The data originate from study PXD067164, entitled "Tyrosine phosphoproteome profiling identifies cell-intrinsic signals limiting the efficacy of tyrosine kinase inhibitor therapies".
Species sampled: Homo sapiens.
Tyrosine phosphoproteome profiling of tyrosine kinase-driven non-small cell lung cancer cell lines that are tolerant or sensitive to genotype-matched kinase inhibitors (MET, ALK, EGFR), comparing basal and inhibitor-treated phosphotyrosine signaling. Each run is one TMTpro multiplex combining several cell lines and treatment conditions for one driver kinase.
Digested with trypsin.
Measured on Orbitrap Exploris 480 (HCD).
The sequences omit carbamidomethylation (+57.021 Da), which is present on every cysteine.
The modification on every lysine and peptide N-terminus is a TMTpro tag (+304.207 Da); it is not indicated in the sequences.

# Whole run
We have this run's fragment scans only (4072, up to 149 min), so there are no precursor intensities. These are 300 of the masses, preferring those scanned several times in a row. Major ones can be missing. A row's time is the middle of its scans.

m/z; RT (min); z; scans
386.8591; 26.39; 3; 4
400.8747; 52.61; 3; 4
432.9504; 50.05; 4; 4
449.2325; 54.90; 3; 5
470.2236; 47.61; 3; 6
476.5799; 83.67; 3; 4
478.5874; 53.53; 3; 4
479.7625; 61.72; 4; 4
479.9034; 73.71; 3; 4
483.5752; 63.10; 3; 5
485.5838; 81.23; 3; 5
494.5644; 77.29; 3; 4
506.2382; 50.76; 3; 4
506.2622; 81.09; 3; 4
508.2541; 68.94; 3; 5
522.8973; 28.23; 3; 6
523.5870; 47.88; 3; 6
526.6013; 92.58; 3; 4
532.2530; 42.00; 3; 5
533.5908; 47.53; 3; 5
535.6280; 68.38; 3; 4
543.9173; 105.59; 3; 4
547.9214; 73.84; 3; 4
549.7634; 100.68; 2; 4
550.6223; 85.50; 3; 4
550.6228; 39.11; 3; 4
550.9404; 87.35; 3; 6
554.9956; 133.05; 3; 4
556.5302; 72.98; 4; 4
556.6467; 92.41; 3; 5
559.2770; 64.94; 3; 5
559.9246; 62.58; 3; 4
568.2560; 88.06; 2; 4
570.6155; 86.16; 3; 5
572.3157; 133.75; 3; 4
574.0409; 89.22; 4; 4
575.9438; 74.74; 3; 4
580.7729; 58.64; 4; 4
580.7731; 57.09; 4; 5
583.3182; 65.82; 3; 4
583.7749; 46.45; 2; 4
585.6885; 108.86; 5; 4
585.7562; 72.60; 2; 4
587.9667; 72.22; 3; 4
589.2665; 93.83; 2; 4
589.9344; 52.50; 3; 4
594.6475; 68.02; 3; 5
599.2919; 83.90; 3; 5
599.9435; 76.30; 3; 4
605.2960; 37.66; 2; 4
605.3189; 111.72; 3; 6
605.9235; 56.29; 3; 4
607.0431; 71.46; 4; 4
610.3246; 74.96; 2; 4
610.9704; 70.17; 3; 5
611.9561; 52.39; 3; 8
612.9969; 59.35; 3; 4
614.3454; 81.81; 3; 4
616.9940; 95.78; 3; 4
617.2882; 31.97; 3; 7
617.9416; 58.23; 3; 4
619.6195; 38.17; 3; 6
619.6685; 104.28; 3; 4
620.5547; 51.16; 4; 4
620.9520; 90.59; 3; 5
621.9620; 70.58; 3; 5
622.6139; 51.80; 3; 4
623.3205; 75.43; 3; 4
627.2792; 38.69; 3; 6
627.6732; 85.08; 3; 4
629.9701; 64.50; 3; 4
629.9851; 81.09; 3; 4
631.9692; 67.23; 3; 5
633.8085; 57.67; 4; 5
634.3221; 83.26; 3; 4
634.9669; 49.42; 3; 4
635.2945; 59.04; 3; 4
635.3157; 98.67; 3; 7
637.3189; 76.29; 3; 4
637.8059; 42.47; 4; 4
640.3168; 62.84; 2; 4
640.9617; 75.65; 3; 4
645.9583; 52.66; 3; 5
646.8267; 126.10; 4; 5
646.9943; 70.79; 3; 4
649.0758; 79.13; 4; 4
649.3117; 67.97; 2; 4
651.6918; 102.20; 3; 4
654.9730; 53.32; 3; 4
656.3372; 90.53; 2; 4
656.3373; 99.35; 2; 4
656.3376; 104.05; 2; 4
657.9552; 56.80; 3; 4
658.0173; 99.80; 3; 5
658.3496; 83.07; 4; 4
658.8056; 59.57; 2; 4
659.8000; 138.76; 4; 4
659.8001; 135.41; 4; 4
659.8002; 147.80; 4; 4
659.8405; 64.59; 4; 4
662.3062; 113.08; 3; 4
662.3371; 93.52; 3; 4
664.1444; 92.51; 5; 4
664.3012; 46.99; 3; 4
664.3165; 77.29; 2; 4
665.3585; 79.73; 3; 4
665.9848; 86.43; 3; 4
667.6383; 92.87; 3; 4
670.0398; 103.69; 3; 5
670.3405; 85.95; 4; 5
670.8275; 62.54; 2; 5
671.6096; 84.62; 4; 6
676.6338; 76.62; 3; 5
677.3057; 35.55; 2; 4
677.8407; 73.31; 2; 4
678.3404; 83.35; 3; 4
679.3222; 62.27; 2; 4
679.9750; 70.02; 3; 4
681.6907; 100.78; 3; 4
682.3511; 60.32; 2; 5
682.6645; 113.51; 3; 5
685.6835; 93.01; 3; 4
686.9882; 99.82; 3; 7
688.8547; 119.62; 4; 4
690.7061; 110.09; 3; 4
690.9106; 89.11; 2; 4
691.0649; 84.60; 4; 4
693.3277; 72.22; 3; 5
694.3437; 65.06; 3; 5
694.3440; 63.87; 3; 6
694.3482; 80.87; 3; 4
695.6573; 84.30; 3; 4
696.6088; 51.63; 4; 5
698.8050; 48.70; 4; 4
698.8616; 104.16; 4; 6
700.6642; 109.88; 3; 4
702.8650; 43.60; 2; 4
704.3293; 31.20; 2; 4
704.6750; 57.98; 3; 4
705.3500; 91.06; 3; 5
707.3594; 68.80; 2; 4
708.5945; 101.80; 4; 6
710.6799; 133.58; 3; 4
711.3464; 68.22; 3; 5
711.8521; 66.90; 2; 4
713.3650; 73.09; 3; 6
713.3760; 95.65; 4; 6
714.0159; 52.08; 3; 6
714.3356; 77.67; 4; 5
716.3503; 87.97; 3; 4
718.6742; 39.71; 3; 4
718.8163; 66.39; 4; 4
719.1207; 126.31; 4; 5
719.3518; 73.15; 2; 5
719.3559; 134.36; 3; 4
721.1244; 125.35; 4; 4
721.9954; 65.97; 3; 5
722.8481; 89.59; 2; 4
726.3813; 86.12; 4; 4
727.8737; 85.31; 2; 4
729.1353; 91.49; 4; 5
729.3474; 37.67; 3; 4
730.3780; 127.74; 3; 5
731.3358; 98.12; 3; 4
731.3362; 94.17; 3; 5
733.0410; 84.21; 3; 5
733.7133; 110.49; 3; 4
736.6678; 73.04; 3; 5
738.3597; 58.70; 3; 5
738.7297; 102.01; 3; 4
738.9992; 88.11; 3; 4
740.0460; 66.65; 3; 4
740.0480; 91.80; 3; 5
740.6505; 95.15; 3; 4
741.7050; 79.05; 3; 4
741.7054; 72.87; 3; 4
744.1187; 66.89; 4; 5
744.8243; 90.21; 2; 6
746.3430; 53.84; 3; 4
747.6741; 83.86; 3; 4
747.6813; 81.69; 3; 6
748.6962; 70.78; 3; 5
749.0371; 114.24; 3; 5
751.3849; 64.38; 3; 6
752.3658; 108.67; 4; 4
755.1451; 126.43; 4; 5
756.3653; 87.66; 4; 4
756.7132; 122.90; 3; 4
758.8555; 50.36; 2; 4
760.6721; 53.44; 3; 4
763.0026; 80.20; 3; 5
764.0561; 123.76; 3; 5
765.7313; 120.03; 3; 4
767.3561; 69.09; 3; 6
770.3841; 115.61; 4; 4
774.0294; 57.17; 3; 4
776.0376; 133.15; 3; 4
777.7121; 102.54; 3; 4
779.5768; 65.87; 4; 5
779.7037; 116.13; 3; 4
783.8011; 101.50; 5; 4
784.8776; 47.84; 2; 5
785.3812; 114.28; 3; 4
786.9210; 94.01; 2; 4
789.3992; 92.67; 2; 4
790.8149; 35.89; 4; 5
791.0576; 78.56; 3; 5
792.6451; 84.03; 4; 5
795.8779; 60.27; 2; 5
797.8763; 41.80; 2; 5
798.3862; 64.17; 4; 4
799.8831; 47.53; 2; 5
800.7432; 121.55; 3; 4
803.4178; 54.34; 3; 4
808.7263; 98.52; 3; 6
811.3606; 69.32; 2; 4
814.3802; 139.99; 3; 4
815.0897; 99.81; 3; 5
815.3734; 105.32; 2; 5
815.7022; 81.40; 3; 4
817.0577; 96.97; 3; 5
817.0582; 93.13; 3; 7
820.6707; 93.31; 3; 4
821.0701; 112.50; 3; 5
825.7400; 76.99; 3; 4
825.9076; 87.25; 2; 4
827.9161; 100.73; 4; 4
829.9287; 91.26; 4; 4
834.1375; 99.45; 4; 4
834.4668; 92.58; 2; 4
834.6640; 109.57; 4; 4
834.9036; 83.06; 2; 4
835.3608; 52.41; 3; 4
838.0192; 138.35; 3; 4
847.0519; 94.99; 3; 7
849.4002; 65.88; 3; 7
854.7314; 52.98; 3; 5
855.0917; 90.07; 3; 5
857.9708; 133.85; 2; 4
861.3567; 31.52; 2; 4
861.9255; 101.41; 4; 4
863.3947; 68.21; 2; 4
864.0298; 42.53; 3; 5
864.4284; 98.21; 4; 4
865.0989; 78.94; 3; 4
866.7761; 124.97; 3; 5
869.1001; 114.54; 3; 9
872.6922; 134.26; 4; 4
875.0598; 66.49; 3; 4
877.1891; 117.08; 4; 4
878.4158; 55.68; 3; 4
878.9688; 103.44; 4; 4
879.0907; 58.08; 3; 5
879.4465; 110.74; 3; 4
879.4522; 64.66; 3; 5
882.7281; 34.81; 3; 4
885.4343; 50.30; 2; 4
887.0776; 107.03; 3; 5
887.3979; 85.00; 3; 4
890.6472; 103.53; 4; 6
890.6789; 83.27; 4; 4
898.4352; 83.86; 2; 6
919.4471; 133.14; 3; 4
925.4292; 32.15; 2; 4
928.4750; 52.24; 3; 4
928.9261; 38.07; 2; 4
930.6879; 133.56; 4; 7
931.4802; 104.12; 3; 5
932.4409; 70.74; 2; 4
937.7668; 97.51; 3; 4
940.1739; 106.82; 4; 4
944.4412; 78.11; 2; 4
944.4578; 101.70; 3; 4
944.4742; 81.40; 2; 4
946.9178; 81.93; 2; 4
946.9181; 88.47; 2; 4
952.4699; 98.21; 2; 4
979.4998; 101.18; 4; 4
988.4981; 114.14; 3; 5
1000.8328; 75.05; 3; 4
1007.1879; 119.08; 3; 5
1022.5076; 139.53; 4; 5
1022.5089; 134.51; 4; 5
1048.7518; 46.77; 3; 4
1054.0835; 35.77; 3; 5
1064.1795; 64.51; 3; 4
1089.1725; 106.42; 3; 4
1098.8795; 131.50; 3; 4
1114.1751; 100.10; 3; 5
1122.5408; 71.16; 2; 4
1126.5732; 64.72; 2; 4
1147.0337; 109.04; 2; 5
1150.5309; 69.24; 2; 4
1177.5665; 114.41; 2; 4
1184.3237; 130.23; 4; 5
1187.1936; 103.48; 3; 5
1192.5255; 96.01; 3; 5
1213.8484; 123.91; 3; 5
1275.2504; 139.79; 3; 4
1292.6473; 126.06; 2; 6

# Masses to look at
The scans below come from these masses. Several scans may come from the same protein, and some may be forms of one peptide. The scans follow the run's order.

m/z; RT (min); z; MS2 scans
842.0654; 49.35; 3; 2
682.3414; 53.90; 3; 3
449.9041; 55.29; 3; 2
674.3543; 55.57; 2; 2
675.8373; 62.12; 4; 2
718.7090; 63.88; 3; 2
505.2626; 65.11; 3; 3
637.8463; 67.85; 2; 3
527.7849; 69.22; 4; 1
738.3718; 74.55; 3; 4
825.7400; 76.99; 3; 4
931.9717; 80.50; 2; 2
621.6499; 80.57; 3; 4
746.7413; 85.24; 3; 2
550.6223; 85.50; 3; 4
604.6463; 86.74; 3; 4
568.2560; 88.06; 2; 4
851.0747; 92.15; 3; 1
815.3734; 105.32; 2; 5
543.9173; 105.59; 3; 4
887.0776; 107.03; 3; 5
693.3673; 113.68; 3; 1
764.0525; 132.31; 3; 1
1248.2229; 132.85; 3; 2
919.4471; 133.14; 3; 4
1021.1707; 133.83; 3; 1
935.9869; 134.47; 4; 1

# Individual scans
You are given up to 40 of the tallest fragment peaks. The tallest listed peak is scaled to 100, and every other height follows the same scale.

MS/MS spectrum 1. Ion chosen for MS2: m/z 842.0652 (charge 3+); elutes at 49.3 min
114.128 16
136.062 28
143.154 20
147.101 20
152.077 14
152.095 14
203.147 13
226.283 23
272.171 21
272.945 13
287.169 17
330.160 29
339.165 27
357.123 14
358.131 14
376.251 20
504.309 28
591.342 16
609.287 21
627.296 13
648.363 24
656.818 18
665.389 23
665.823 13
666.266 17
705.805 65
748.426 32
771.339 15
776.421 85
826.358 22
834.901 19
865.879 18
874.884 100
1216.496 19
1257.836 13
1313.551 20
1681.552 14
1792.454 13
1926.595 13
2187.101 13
Explained peaks: 272.171 (y2), 339.165 (internal-PPSG), 376.251 (b1), 504.309 (b3), 591.342 (b4), 648.363 (b5), 705.805 (y13++), 748.426 (a6), 776.421 (b6), 826.358 (y16++), 865.879 (y17-H2O++), 874.884 (y17++), 1216.496 (y11), 1313.551 (y12)
Best candidate: AGASGQPPSGPPGTGNEY[Phospho]GVSPR
Estimated probability: 0.90

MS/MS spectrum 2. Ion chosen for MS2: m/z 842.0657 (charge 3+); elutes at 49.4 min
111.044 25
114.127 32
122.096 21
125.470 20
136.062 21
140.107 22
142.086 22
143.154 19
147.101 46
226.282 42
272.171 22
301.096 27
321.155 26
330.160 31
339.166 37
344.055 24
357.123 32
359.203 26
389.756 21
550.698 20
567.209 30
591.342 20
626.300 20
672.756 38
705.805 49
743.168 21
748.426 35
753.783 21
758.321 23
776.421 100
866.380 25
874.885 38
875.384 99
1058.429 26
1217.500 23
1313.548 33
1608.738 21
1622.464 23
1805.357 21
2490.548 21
The same precursor as scan 1 and at about the same time. Shared peaks include scan 1's b4, b6, y2, y12, y13++ and y17++.
Explained peaks: 272.171 (y2), 339.166 (internal-PPSG), 359.203 (y3), 591.342 (b4), 705.805 (y13++), 748.426 (a6), 758.321 (y6), 776.421 (b6), 874.885 (y17++), 1058.429 (y9), 1313.548 (y12)
Best candidate: AGASGQPPSGPPGTGNEY[Phospho]GVSPR
Estimated probability: 0.90

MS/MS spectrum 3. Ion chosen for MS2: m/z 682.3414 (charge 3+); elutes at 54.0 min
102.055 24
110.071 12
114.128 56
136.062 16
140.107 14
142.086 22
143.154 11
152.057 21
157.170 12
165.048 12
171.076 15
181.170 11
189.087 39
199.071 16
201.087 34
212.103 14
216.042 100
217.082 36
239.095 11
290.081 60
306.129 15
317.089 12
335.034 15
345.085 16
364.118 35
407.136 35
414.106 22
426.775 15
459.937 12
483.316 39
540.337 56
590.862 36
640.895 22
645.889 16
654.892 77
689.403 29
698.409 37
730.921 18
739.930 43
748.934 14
Explained peaks: 102.055 (immonium E), 201.087 (y2-H2O), 216.042 (immonium Y(ph)), 306.129 (y3), 426.775 (b2++), 483.316 (b3++), 540.337 (b4++), 590.862 (b5++), 645.889 (b6-H2O++), 654.892 (b6++), 689.403 (b7-H2O++), 698.409 (b7++), 739.930 (b8-H2O++), 748.934 (b8++)
Best candidate: DKLNTQSTY[Phospho]SEA
Estimated probability: 0.90

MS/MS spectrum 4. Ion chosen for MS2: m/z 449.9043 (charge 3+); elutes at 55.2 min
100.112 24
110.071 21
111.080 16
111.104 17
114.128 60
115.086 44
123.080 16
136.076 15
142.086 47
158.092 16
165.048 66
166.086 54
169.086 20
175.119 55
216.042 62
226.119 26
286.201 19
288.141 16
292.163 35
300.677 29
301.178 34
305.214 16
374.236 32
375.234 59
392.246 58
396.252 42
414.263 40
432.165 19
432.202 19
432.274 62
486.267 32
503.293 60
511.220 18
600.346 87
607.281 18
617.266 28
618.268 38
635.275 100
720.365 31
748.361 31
Explained peaks: 136.076 (immonium Y), 158.092 (y1-NH3), 175.119 (y1), 216.042 (immonium Y(ph)), 226.119 (internal-PQ), 292.163 (y5-NH3++), 300.677 (y5++), 305.214 (whole tag), 375.234 (y3), 392.246 (b1), 486.267 (y4-NH3), 503.293 (y4), 600.346 (y5), 607.281 (a2), 617.266 (b2-H2O), 635.275 (b2), 720.365 (a3), 748.361 (b3)
Best candidate: SY[Phospho]LPQTVR
Estimated probability: 0.99

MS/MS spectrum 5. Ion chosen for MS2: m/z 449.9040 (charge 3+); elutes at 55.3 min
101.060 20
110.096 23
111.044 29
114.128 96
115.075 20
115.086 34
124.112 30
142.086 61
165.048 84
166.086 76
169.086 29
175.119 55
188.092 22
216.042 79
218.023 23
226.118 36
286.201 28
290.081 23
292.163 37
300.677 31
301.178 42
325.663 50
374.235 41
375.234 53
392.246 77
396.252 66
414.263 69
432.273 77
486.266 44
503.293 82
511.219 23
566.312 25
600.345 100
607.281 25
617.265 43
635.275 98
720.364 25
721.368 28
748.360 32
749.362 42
Same precursor as scan 4 and at about the same time. Shared peaks include that scan's b1, b2, b3, y1, y3, y4, y5 and y5++.
Explained peaks: 175.119 (y1), 216.042 (immonium Y(ph)), 292.163 (y5-NH3++), 300.677 (y5++), 375.234 (y3), 392.246 (b1), 486.266 (y4-NH3), 503.293 (y4), 600.345 (y5), 607.281 (a2), 617.265 (b2-H2O), 635.275 (b2), 720.364 (a3), 748.360 (b3)
Best candidate: SY[Phospho]LPQTVR
Estimated probability: 0.99

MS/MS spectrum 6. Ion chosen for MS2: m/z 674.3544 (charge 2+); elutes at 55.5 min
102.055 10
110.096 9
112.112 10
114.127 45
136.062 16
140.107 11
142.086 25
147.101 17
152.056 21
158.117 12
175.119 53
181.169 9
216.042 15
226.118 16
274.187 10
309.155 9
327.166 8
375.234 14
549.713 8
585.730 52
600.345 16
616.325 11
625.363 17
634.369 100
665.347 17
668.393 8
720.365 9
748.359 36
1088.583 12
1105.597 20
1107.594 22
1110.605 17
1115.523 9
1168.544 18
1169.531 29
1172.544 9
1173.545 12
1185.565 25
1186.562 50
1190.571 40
The same neutral mass as scan 4, at another charge and at about the same time. The peaks in common include that scan's b3, y1, y3 and y5.
Explained peaks: 175.119 (y1), 216.042 (immonium Y(ph)), 274.187 (y2), 309.155 (internal-PQT-H2O), 327.166 (internal-PQT), 375.234 (y3), 600.345 (y5), 625.363 (precursor-H3PO4++), 665.347 (precursor-H2O++), 720.365 (a3), 748.359 (b3)
Best candidate: SY[Phospho]LPQTVR
Estimated probability: 0.98

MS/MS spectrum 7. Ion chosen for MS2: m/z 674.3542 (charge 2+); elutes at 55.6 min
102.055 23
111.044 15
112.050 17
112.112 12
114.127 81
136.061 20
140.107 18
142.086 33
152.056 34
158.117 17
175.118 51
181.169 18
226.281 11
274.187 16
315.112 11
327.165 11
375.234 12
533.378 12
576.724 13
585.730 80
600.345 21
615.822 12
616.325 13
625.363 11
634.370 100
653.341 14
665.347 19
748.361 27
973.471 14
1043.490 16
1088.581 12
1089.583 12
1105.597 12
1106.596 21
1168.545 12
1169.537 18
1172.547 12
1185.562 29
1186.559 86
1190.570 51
The same precursor as scan 6 and at about the same time. Shared peaks include that scan's b3, y1, y2, y3 and y5.
Explained peaks: 175.118 (y1), 274.187 (y2), 375.234 (y3), 600.345 (y5), 625.363 (precursor-H3PO4++), 665.347 (precursor-H2O++), 748.361 (b3), 973.471 (b5)
Best candidate: SY[Phospho]LPQTVR
Estimated probability: 0.98

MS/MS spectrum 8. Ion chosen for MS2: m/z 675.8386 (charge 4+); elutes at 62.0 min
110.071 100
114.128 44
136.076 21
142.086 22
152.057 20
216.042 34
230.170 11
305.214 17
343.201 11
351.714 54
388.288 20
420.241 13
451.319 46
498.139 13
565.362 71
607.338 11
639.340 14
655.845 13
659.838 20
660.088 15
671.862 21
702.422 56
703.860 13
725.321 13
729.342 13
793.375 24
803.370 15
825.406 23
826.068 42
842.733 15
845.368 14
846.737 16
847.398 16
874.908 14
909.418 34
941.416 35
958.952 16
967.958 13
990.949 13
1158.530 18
Explained peaks: 110.071 (immonium H), 136.076 (immonium Y), 216.042 (immonium Y(ph)), 305.214 (whole tag), 343.201 (y3-NH3++), 351.714 (y3++), 420.241 (b1), 451.319 (y1), 565.362 (y2), 639.340 (b5++), 659.838 (precursor-CH4SO++++), 660.088 (precursor-CH4SO++++ 13C), 702.422 (y3), 703.860 (b6++), 845.368 (b4), 941.416 (b9-H2O++), 990.949 (b10-H2O++)
Best candidate: DM[Oxidation]YDKEYY[Phospho]SVHNK
Estimated probability: 0.50
Alternatives: DM[Oxidation]YDKEY[Phospho]YSVHNK, 0.40
The site of the modification is ambiguous.

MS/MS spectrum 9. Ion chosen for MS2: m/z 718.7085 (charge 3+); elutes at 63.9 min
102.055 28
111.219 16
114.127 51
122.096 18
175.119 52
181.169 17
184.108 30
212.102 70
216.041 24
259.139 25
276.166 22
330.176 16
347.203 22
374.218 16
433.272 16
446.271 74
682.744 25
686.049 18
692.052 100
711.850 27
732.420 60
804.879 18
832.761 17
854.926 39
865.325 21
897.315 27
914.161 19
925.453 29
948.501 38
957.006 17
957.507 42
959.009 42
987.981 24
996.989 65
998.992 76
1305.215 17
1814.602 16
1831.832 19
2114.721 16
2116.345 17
Explained peaks: 102.055 (immonium E), 175.119 (y1), 216.041 (immonium Y(ph)), 259.139 (y2-NH3), 276.166 (y2), 330.176 (y3-NH3), 347.203 (y3), 433.272 (b2), 446.271 (y4), 686.049 (precursor-H3PO4+++), 711.850 (y9++), 732.420 (b5), 804.879 (y11++), 854.926 (b10++)
Best candidate: GALADY[Phospho]EGKDVATR
Estimated probability: 0.99

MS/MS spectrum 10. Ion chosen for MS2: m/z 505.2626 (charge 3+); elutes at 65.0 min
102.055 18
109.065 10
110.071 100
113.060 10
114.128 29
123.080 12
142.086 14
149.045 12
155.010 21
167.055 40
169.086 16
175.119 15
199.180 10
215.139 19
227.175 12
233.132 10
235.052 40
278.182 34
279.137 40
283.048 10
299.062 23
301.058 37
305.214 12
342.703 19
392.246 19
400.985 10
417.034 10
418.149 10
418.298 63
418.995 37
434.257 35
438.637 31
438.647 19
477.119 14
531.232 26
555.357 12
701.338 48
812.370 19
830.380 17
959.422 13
Explained peaks: 102.055 (immonium E), 110.071 (immonium H), 175.119 (y1), 278.182 (b2++), 305.214 (whole tag), 342.703 (b3++), 418.149 (y2), 418.298 (b1), 531.232 (y3), 555.357 (b2), 701.338 (y5), 812.370 (y6-H2O), 830.380 (y6), 959.422 (y7)
Best candidate: LHEEGIIY[Phospho]R
Estimated probability: 0.99

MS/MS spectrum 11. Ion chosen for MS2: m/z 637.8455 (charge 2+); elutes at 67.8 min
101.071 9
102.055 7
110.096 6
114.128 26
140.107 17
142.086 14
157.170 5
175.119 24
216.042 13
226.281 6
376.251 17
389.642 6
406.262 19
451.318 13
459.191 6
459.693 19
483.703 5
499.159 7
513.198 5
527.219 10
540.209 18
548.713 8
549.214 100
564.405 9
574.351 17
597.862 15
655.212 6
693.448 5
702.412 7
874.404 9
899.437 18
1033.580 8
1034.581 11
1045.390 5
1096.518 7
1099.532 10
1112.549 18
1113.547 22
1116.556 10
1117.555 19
Explained peaks: 175.119 (y1), 216.042 (immonium Y(ph)), 376.251 (b1), 574.351 (b3), 874.404 (b5), 899.437 (y7)
Best candidate: APTGY[Phospho]IIR
Estimated probability: 0.99

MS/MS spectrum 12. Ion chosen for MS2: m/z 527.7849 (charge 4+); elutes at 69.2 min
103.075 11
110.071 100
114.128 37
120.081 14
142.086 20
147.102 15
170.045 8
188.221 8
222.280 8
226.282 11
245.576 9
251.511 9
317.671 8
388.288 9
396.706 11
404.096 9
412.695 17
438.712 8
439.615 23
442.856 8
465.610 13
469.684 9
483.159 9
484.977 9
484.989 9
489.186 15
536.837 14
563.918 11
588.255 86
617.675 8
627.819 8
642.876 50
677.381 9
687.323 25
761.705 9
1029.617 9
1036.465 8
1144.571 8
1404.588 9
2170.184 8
Explained peaks: 110.071 (immonium H), 120.081 (immonium F), 412.695 (y6++), 489.186 (y3), 536.837 (b4++), 588.255 (y4), 642.876 (b6++), 687.323 (y5), 1036.465 (y8)
Best candidate: KSFTPDHVVY[Phospho]AR
Estimated probability: 0.90

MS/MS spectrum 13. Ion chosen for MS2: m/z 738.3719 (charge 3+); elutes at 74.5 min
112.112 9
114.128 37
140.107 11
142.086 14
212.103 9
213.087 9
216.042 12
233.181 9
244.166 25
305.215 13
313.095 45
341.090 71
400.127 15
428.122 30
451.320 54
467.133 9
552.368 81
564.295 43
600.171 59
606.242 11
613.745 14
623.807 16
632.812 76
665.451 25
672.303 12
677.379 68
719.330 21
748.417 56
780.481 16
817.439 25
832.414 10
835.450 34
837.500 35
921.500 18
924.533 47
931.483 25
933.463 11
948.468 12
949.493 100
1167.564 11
Explained peaks: 212.103 (internal-NP), 216.042 (immonium Y(ph)), 305.215 (whole tag), 313.095 (internal-PY[Phospho]-CO), 341.090 (internal-PY[Phospho]), 428.122 (internal-PY[Phospho]S), 451.320 (y1), 552.368 (y2), 564.295 (b3), 600.171 (internal-PY[Phospho]SGD), 623.807 (y8-H2O++), 632.812 (y8++), 665.451 (y3), 677.379 (b4), 748.417 (b5), 780.481 (y4), 817.439 (b6-H2O), 835.450 (b6), 837.500 (y5), 921.500 (a7), 924.533 (y6), 931.483 (b7-H2O), 949.493 (b7), 1167.564 (y7)
Best candidate: DGSLASNPY[Phospho]SGDLTK
Estimated probability: 0.99

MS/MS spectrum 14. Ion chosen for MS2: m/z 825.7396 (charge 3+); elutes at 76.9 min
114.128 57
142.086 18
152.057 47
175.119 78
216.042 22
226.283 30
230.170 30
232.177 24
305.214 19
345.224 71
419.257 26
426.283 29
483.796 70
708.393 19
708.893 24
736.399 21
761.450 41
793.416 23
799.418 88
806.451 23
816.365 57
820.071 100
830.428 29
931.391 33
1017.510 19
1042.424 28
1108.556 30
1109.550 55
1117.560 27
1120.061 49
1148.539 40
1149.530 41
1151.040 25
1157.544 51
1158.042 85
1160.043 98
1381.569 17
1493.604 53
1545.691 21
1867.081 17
Explained peaks: 175.119 (y1), 216.042 (immonium Y(ph)), 305.214 (whole tag), 345.224 (y3), 419.257 (b1), 426.283 (b2++), 483.796 (b3++), 708.393 (b7++), 708.893 (b7++ 13C), 816.365 (y6), 820.071 (precursor-NH3+++), 830.428 (b9++), 931.391 (y7), 1042.424 (y8-H2O), 1151.040 (b14++), 1381.569 (y11)
Best candidate: NKDQGTYEDY[Phospho]VEGLR
Estimated probability: 0.99

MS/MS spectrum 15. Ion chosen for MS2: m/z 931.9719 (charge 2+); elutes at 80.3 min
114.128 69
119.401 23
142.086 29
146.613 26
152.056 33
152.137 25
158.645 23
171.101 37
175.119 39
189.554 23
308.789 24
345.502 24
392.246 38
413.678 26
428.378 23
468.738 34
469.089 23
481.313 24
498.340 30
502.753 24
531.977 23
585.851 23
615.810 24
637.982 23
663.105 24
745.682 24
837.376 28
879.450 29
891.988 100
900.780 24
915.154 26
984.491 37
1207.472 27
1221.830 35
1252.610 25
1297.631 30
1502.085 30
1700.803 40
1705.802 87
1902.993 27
Explained peaks: 175.119 (y1), 392.246 (b1), 481.313 (y4-NH3), 498.340 (y4), 879.450 (b7), 984.491 (y8), 1297.631 (y12)
Best candidate: SSSAGGQGSY[Phospho]VPLLR
Estimated probability: 0.90

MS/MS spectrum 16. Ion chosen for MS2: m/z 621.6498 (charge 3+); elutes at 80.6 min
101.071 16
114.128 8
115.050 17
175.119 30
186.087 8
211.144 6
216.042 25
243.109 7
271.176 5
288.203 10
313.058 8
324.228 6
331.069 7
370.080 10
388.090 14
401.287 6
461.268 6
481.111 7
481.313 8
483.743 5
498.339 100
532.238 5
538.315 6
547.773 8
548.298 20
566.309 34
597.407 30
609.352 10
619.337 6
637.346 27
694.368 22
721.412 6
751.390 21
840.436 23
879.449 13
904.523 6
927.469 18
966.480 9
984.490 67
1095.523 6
Same neutral mass as scan 15, at another charge and at about the same time. Shared peaks include that scan's b7, y1, y4 and y8.
Explained peaks: 101.071 (immonium Q), 115.050 (internal-GG), 175.119 (y1), 186.087 (internal-GQ), 211.144 (internal-PL), 216.042 (immonium Y(ph)), 243.109 (internal-GGQ), 271.176 (y2-NH3), 288.203 (y2), 313.058 (internal-SY[Phospho]-H2O), 324.228 (internal-PLL), 331.069 (internal-SY[Phospho]), 370.080 (internal-GSY[Phospho]-H2O), 388.090 (internal-GSY[Phospho]), 401.287 (y3), 461.268 (b2-H2O), 481.313 (y4-NH3), 483.743 (y8-H2O++), 498.339 (y4), 538.315 (a3), 547.773 (y9-H2O++), 548.298 (b3-H2O), 566.309 (b3), 597.407 (y5), 609.352 (a4), 619.337 (b4-H2O), 637.346 (b4), 694.368 (b5), 751.390 (b6), 840.436 (y6), 879.449 (b7), 927.469 (y7), 966.480 (y8-H2O), 984.490 (y8), 1095.523 (y9-NH3)
Best candidate: SSSAGGQGSY[Phospho]VPLLR
Estimated probability: 0.99

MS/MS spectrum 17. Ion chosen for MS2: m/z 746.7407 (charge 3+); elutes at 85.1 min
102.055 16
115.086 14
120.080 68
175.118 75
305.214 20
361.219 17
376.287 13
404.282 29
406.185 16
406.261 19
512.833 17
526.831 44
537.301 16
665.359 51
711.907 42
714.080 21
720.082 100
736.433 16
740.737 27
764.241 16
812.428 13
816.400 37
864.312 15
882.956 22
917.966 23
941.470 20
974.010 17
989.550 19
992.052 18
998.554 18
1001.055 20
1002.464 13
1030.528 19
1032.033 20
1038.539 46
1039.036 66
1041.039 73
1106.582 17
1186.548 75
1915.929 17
Explained peaks: 102.055 (immonium E), 175.118 (y1), 305.214 (whole tag), 361.219 (y3), 376.287 (a1), 404.282 (b1), 526.831 (b4++), 711.907 (b8++), 714.080 (precursor-H3PO4+++), 740.737 (precursor-H2O+++), 816.400 (y6), 882.956 (b10++), 917.966 (y13++), 974.010 (b12-H2O++), 1002.464 (y8), 1186.548 (y10)
Best candidate: VSEKPSADY[Phospho]VLSVR
Estimated probability: 0.99

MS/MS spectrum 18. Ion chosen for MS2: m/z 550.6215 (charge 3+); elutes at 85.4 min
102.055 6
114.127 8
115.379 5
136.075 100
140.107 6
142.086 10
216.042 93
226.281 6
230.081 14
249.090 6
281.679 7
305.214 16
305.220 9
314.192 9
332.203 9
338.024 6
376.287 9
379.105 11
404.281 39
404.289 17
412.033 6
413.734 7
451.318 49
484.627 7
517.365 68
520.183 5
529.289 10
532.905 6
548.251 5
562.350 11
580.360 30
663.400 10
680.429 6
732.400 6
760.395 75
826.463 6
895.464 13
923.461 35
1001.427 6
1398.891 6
Explained peaks: 102.055 (immonium E), 136.075 (immonium Y), 216.042 (immonium Y(ph)), 281.679 (y2-H2O++), 305.214 (whole tag), 376.287 (a1), 404.281 (b1), 451.318 (y1), 517.365 (b2), 520.183 (internal-LY[Phospho]Y), 529.289 (precursor-CH4SO+++), 562.350 (y2-H2O), 580.360 (y2), 663.400 (y3-CH4SO), 732.400 (a3), 760.395 (b3), 826.463 (y4-CH4SO), 895.464 (a4), 923.461 (b4)
Best candidate: VLY[Phospho]YM[Oxidation]EK
Estimated probability: 0.75
Alternatives: VLYY[Phospho]M[Oxidation]EK, 0.25
The site of the modification is ambiguous.

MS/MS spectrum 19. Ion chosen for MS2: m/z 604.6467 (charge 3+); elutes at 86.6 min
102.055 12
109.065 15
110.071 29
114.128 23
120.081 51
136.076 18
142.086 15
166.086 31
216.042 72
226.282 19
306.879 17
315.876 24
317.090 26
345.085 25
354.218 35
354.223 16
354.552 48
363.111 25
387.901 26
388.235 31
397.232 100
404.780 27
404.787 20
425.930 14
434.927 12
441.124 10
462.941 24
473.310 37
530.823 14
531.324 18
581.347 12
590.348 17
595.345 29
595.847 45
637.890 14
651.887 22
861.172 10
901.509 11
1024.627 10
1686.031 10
Explained peaks: 102.055 (immonium E), 110.071 (immonium H), 120.081 (immonium F), 136.076 (immonium Y), 166.086 (y1), 216.042 (immonium Y(ph)), 404.780 (b2++), 473.310 (b3++), 530.823 (b4++), 595.345 (b5++), 651.887 (b6++)
Best candidate: AKHDELTY[Phospho]F
Estimated probability: 0.90
Alternatives: AKHDELT[Phospho]YF, 0.10
The site of the modification is ambiguous.

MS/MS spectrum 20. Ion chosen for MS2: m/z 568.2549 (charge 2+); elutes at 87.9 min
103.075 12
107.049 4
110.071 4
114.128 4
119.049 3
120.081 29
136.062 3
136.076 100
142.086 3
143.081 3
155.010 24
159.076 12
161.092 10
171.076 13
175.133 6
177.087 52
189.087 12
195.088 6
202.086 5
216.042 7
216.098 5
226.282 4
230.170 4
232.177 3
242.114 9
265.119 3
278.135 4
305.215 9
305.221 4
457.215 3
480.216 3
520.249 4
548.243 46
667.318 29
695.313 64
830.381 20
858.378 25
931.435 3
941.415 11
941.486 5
Explained peaks: none
Best candidate: no peptide assigned

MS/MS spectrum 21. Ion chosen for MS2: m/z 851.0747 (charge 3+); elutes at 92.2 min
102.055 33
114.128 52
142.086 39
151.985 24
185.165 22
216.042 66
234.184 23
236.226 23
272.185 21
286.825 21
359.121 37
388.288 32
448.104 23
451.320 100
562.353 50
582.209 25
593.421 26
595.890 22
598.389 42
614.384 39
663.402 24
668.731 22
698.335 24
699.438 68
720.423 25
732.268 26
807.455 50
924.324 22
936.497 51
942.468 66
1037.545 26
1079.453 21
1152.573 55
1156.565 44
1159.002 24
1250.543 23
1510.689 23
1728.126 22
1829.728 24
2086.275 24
Explained peaks: 102.055 (immonium E), 216.042 (immonium Y(ph)), 359.121 (internal-DNE), 451.320 (y1), 562.353 (b3), 598.389 (y2), 663.402 (b4), 699.438 (y3), 720.423 (b5), 807.455 (b6), 936.497 (b7), 942.468 (y4), 1037.545 (b8), 1152.573 (b9), 1156.565 (y6), 1510.689 (b12)
Best candidate: GSLTGSETDNEDVY[Phospho]TFK
Estimated probability: 0.99

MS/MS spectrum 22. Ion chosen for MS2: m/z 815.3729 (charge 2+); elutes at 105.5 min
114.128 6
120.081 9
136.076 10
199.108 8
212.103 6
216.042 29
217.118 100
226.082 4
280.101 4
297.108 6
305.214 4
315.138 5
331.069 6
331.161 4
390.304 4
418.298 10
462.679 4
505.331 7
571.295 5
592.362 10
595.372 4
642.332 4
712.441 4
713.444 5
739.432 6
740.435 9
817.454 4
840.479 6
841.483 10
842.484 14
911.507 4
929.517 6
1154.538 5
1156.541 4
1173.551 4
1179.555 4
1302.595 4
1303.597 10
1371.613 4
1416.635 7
Explained peaks: 120.081 (immonium F), 136.076 (immonium Y), 199.108 (y2-H2O), 212.103 (internal-NP), 216.042 (immonium Y(ph)), 217.118 (y2), 305.214 (whole tag), 331.069 (internal-SY[Phospho]), 331.161 (y3), 390.304 (a1), 418.298 (b1), 505.331 (b2), 592.362 (b3), 739.432 (b4), 840.479 (b5)
Best candidate: LSSFTSY[Phospho]ENPT
Estimated probability: 0.85
Alternatives: LSSFTS[Phospho]YENPT, 0.10
The site of the modification is ambiguous.

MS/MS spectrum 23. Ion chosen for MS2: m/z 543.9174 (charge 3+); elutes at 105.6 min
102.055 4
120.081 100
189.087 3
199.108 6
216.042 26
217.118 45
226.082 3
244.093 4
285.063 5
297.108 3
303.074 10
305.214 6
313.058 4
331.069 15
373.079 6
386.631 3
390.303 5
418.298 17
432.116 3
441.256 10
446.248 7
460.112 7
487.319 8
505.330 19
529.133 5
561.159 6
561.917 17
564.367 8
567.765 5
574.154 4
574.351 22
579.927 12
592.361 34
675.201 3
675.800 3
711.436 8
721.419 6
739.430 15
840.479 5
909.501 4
The same neutral mass as scan 22, at another charge and at about the same time. Recurring here: that scan's b1, b2, b3, b4, b5 and y2.
Explained peaks: 102.055 (y1-H2O), 120.081 (immonium F), 189.087 (internal-TS), 199.108 (y2-H2O), 216.042 (immonium Y(ph)), 217.118 (y2), 226.082 (internal-EN-H2O), 244.093 (internal-EN), 303.074 (internal-SY[Phospho]-CO), 305.214 (whole tag), 313.058 (internal-SY[Phospho]-H2O), 331.069 (internal-SY[Phospho]), 373.079 (internal-Y[Phospho]E), 390.303 (a1), 418.298 (b1), 432.116 (internal-TSY[Phospho]), 460.112 (internal-SY[Phospho]E), 487.319 (b2-H2O), 505.330 (b2), 561.159 (internal-TSY[Phospho]E), 564.367 (a3), 574.154 (internal-SY[Phospho]EN), 574.351 (b3-H2O), 592.361 (b3), 711.436 (a4), 721.419 (b4-H2O), 739.430 (b4), 840.479 (b5), 909.501 (b6-H2O)
Best candidate: LSSFTSY[Phospho]ENPT
Estimated probability: 0.85
Alternatives: LSSFTS[Phospho]YENPT, 0.15
The site of the modification is ambiguous.

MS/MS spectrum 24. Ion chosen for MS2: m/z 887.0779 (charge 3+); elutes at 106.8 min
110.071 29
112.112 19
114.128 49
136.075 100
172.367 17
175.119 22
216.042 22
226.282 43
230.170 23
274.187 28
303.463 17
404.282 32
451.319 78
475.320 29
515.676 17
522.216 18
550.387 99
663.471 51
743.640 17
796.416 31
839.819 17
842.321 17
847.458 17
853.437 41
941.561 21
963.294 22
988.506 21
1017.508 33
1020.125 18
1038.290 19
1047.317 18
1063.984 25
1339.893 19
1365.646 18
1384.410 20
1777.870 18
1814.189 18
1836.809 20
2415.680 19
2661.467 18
Explained peaks: 136.075 (immonium Y), 216.042 (immonium Y(ph)), 404.282 (b1), 451.319 (y1), 550.387 (y2), 663.471 (y3), 796.416 (b4), 853.437 (b5), 941.561 (y5)
Best candidate: VYNDGYDDDNY[Phospho]DYIVK
Estimated probability: 0.45
Alternatives: VYNDGY[Phospho]DDDNYDYIVK, 0.40
The site of the modification is ambiguous.

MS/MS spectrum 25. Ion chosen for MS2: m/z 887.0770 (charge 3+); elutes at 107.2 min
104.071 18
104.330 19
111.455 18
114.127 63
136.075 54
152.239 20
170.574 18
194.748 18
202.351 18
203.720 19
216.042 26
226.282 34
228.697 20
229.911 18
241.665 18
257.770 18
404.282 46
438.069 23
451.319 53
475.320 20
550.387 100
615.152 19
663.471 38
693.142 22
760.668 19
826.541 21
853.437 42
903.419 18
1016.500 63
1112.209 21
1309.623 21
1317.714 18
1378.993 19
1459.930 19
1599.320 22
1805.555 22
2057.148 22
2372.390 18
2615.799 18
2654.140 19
Explained peaks: 136.075 (immonium Y), 216.042 (immonium Y(ph)), 404.282 (b1), 451.319 (y1), 550.387 (y2), 663.471 (y3), 826.541 (y4), 853.437 (b5), 1016.500 (b6)
Best candidate: VYNDGYDDDNY[Phospho]DYIVK
Estimated probability: 0.85

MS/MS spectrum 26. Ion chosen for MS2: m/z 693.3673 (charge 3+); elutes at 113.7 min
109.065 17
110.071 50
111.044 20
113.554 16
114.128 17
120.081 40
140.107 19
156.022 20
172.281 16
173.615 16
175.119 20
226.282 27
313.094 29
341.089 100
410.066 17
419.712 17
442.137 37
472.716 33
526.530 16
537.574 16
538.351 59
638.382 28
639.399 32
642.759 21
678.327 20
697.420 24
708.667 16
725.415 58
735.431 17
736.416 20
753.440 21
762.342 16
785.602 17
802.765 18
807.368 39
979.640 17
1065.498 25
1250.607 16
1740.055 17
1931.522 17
Explained peaks: 120.081 (immonium F), 538.351 (y2), 638.382 (b3), 639.399 (y3), 697.420 (a4), 725.415 (b4), 735.431 (y4-H2O), 736.416 (y4-NH3), 753.440 (y4), 1065.498 (b6)
Best candidate: GYISPY[Phospho]FINTSK
Estimated probability: 0.99

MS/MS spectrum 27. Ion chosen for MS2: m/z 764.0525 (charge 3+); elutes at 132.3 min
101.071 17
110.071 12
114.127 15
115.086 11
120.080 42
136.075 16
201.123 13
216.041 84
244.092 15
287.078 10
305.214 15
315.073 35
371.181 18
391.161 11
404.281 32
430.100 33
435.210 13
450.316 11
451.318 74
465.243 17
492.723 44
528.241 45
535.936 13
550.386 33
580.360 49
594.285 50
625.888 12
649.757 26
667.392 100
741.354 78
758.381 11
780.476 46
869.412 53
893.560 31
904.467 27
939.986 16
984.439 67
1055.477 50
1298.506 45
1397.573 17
Explained peaks: 101.071 (immonium Q), 120.080 (immonium F), 136.075 (immonium Y), 201.123 (internal-LS), 216.041 (immonium Y(ph)), 244.092 (internal-QD), 287.078 (internal-AY[Phospho]-CO), 305.214 (whole tag), 315.073 (internal-AY[Phospho]), 391.161 (internal-FQD), 430.100 (internal-DAY[Phospho]), 451.318 (y1), 465.243 (b1), 580.360 (y2), 594.285 (b2), 667.392 (y3), 741.354 (b3), 780.476 (y4), 869.412 (b4), 893.560 (y5), 984.439 (b5), 1055.477 (b6), 1298.506 (b7), 1397.573 (b8)
Best candidate: CEFQDAY[Phospho]VLLSEK
Estimated probability: 0.99

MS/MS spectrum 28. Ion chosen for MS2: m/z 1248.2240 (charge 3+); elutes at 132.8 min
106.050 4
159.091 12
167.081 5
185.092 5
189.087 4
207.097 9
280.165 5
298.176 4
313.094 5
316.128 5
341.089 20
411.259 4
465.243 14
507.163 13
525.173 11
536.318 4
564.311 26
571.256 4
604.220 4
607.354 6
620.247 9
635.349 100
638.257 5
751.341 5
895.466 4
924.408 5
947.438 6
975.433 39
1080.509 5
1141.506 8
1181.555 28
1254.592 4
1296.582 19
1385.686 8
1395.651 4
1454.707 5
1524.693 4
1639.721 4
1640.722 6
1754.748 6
Explained peaks: 106.050 (y1), 159.091 (immonium W), 167.081 (internal-PS-H2O), 185.092 (internal-PS), 189.087 (y2-H2O), 207.097 (y2), 280.165 (internal-PSL-H2O), 298.176 (internal-PSL), 313.094 (internal-PY[Phospho]-CO), 316.128 (internal-WE), 341.089 (internal-PY[Phospho]), 411.259 (internal-PSLL), 465.243 (b1), 525.173 (internal-PY[Phospho]PS), 536.318 (a2), 564.311 (b2), 607.354 (a3), 635.349 (b3), 638.257 (internal-PY[Phospho]PSL), 751.341 (internal-PY[Phospho]PSLL), 924.408 (y8), 947.438 (a5), 975.433 (b5), 1080.509 (y9), 1141.506 (b7-H2O), 1181.555 (y10), 1254.592 (b8-H2O), 1296.582 (y11), 1385.686 (b9), 1395.651 (y12), 1454.707 (b10-H2O), 1524.693 (y13), 1639.721 (y14), 1640.722 (y14 13C), 1754.748 (y15)
Best candidate: CVAPY[Phospho]PSLLSSEDNADDEVDTRPASFWETS
Estimated probability: 0.99

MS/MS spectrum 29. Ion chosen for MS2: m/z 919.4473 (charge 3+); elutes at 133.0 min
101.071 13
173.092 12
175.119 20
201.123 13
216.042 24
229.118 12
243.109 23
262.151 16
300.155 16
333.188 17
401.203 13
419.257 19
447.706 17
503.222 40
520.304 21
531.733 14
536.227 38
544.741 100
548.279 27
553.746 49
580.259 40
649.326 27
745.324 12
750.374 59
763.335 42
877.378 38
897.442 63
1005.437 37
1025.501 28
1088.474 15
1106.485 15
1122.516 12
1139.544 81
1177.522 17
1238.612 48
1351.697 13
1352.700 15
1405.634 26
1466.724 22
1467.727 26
Explained peaks: 101.071 (immonium Q), 173.092 (internal-TA), 175.119 (y1), 201.123 (internal-LD-CO), 216.042 (immonium Y(ph)), 229.118 (internal-LD), 243.109 (internal-NQ), 262.151 (y2), 300.155 (internal-ALD), 333.188 (y3), 401.203 (internal-TALD), 419.257 (b1), 520.304 (b2), 548.279 (y5), 649.326 (y6), 745.324 (b3-H2O), 750.374 (y7), 763.335 (b3), 877.378 (b4), 897.442 (y8), 1005.437 (b5), 1025.501 (y9), 1088.474 (b6-H2O), 1106.485 (b6), 1122.516 (y10-NH3), 1139.544 (y10), 1177.522 (b7), 1238.612 (y11), 1351.697 (y12), 1352.700 (y12 13C), 1405.634 (b9), 1466.724 (y13), 1467.727 (y13 13C)
Best candidate: NTY[Phospho]NQTALDIVNQFTTSQASR
Estimated probability: 0.99

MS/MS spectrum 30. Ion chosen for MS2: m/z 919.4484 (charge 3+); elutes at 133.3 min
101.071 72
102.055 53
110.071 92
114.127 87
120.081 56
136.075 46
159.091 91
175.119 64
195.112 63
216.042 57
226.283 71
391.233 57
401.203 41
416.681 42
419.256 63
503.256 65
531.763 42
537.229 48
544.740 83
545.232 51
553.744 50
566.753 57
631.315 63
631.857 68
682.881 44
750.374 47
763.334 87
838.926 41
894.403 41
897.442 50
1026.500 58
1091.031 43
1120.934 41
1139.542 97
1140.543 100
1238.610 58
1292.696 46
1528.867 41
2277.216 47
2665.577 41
Same precursor as scan 29 and at about the same time. Shared peaks include that scan's b1, b3, y1, y7, y8, y10 and y11.
Explained peaks: 101.071 (immonium Q), 120.081 (immonium F), 136.075 (immonium Y), 175.119 (y1), 216.042 (immonium Y(ph)), 401.203 (internal-TALD), 419.256 (b1), 631.315 (y6-H2O), 750.374 (y7), 763.334 (b3), 897.442 (y8), 1139.542 (y10), 1140.543 (y10 13C), 1238.610 (y11)
Best candidate: NTY[Phospho]NQTALDIVNQFTTSQASR
Estimated probability: 0.90

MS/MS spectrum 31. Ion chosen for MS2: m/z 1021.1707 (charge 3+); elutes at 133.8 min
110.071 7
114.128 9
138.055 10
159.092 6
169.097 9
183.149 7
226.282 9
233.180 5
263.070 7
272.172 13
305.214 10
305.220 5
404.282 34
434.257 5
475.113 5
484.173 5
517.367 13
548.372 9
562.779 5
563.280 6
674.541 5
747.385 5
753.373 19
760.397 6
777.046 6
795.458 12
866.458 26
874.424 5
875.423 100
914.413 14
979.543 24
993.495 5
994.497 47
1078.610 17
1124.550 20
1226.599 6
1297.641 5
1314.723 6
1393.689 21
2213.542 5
Explained peaks: 272.172 (y2), 305.214 (whole tag), 434.257 (b1), 562.779 (y9++), 563.280 (y9++ 13C), 753.373 (b4), 866.458 (b5), 914.413 (y7), 979.543 (b6), 1078.610 (b7), 1124.550 (y9), 1393.689 (y12)
Best candidate: EFGDLLVDNM[Oxidation]DVPATPLSAY[Phospho]QIPR
Estimated probability: 0.90

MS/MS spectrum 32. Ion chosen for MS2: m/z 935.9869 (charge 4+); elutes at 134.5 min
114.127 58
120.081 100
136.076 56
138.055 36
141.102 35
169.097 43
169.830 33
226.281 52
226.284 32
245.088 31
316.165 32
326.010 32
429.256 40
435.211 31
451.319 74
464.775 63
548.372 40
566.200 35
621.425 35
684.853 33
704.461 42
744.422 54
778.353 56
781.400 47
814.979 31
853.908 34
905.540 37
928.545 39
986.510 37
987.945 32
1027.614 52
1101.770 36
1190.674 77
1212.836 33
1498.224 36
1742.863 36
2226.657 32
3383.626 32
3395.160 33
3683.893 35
Explained peaks: 120.081 (immonium F), 136.076 (immonium Y), 316.165 (internal-PAF), 451.319 (y1), 621.425 (y3), 704.461 (y4-CH4SO), 744.422 (b4), 928.545 (b6), 1027.614 (b7), 1190.674 (b8)
Best candidate: NVPEIAVYPAFEAPPQYVLPTY[Phospho]EM[Oxidation]AVK
Estimated probability: 0.35
Alternatives: NVPEIAVYPAFEAPPQY[Phospho]VLPTYEM[Oxidation]AVK, 0.25
The site of the modification is ambiguous.

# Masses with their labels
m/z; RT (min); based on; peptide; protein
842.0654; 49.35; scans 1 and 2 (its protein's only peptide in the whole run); AGASGQPPSGPPGTGNEY[Phospho]GVSPR; JCAD (rests on one peptide)
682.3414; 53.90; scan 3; DKLNTQSTY[Phospho]SEA; NRP1
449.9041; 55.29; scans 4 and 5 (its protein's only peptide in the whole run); SY[Phospho]LPQTVR; IL6ST (rests on one peptide)
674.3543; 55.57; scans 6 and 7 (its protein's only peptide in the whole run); SY[Phospho]LPQTVR; IL6ST (rests on one peptide)
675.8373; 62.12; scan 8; DM[Oxidation]YDKEYY[Phospho]SVHNK (site uncertain); MET
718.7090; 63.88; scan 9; GALADY[Phospho]EGKDVATR; ZNF185
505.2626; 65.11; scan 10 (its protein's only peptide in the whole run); LHEEGIIY[Phospho]R; VARS1 (rests on one peptide)
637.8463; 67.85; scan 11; APTGY[Phospho]IIR; ZNF185
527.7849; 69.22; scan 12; KSFTPDHVVY[Phospho]AR; CAVIN1
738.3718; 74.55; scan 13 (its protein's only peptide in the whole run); DGSLASNPY[Phospho]SGDLTK; UBAP2L (rests on one peptide)
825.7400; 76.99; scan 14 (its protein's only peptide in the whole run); NKDQGTYEDY[Phospho]VEGLR; MYL6 (rests on one peptide)
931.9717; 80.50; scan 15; SSSAGGQGSY[Phospho]VPLLR; LSR
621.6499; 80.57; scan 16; SSSAGGQGSY[Phospho]VPLLR; LSR
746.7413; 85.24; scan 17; VSEKPSADY[Phospho]VLSVR; PTK6
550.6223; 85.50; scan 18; VLY[Phospho]YM[Oxidation]EK (site uncertain); LSR
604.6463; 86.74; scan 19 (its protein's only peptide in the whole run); AKHDELTY[Phospho]F (site uncertain); CSTB (rests on one peptide)
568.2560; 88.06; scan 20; no label; -
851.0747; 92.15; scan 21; GSLTGSETDNEDVY[Phospho]TFK; GAB2
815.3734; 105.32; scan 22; LSSFTSY[Phospho]ENPT (site uncertain); PTK6
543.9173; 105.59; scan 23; LSSFTSY[Phospho]ENPT (site uncertain); PTK6
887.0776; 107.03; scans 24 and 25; VYNDGYDDDNY[Phospho]DYIVK; DYRK1A
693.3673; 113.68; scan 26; GYISPY[Phospho]FINTSK; HSPD1
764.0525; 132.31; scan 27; CEFQDAY[Phospho]VLLSEK; HSPD1
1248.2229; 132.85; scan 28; CVAPY[Phospho]PSLLSSEDNADDEVDTRPASFWETS; MET
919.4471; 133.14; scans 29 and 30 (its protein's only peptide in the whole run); NTY[Phospho]NQTALDIVNQFTTSQASR; CASKIN2 (rests on one peptide)
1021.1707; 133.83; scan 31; EFGDLLVDNM[Oxidation]DVPATPLSAY[Phospho]QIPR; GAB2
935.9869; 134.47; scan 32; NVPEIAVYPAFEAPPQYVLPTY[Phospho]EM[Oxidation]AVK (only a guess); LAPTM4A, if the peptide is right

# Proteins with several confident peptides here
- Scans 8 and 28: 2 peptides of Hepatocyte growth factor receptor (MET, P08581). These scans cover residues 1228-1240 and 1361-1390 of its 1390 residues.
- Scans 9 and 11: 2 peptides of Zinc finger protein 185 (ZNF185, O15231). These scans cover residues 81-88 and 403-416 of its 689 residues.
- Scans 15, 16 and 18: 2 peptides of Lipolysis-stimulated lipoprotein receptor (LSR, Q86X29). These scans cover residues 363-377 and 404-410 of its 649 residues.
- Scans 17, 22 and 23: 2 peptides of Protein-tyrosine kinase 6 (PTK6, Q13882). These scans cover residues 106-119 and 441-451 of its 451 residues.
- Scans 21 and 31: 2 peptides of GRB2-associated-binding protein 2 (GAB2, Q9UQC2). These scans cover residues 280-296 and 305-328 of its 676 residues.
- Scans 26 and 27: 2 peptides of 60 kDa heat shock protein, mitochondrial (HSPD1, P10809). These scans cover residues 222-233 and 237-249 of its 573 residues.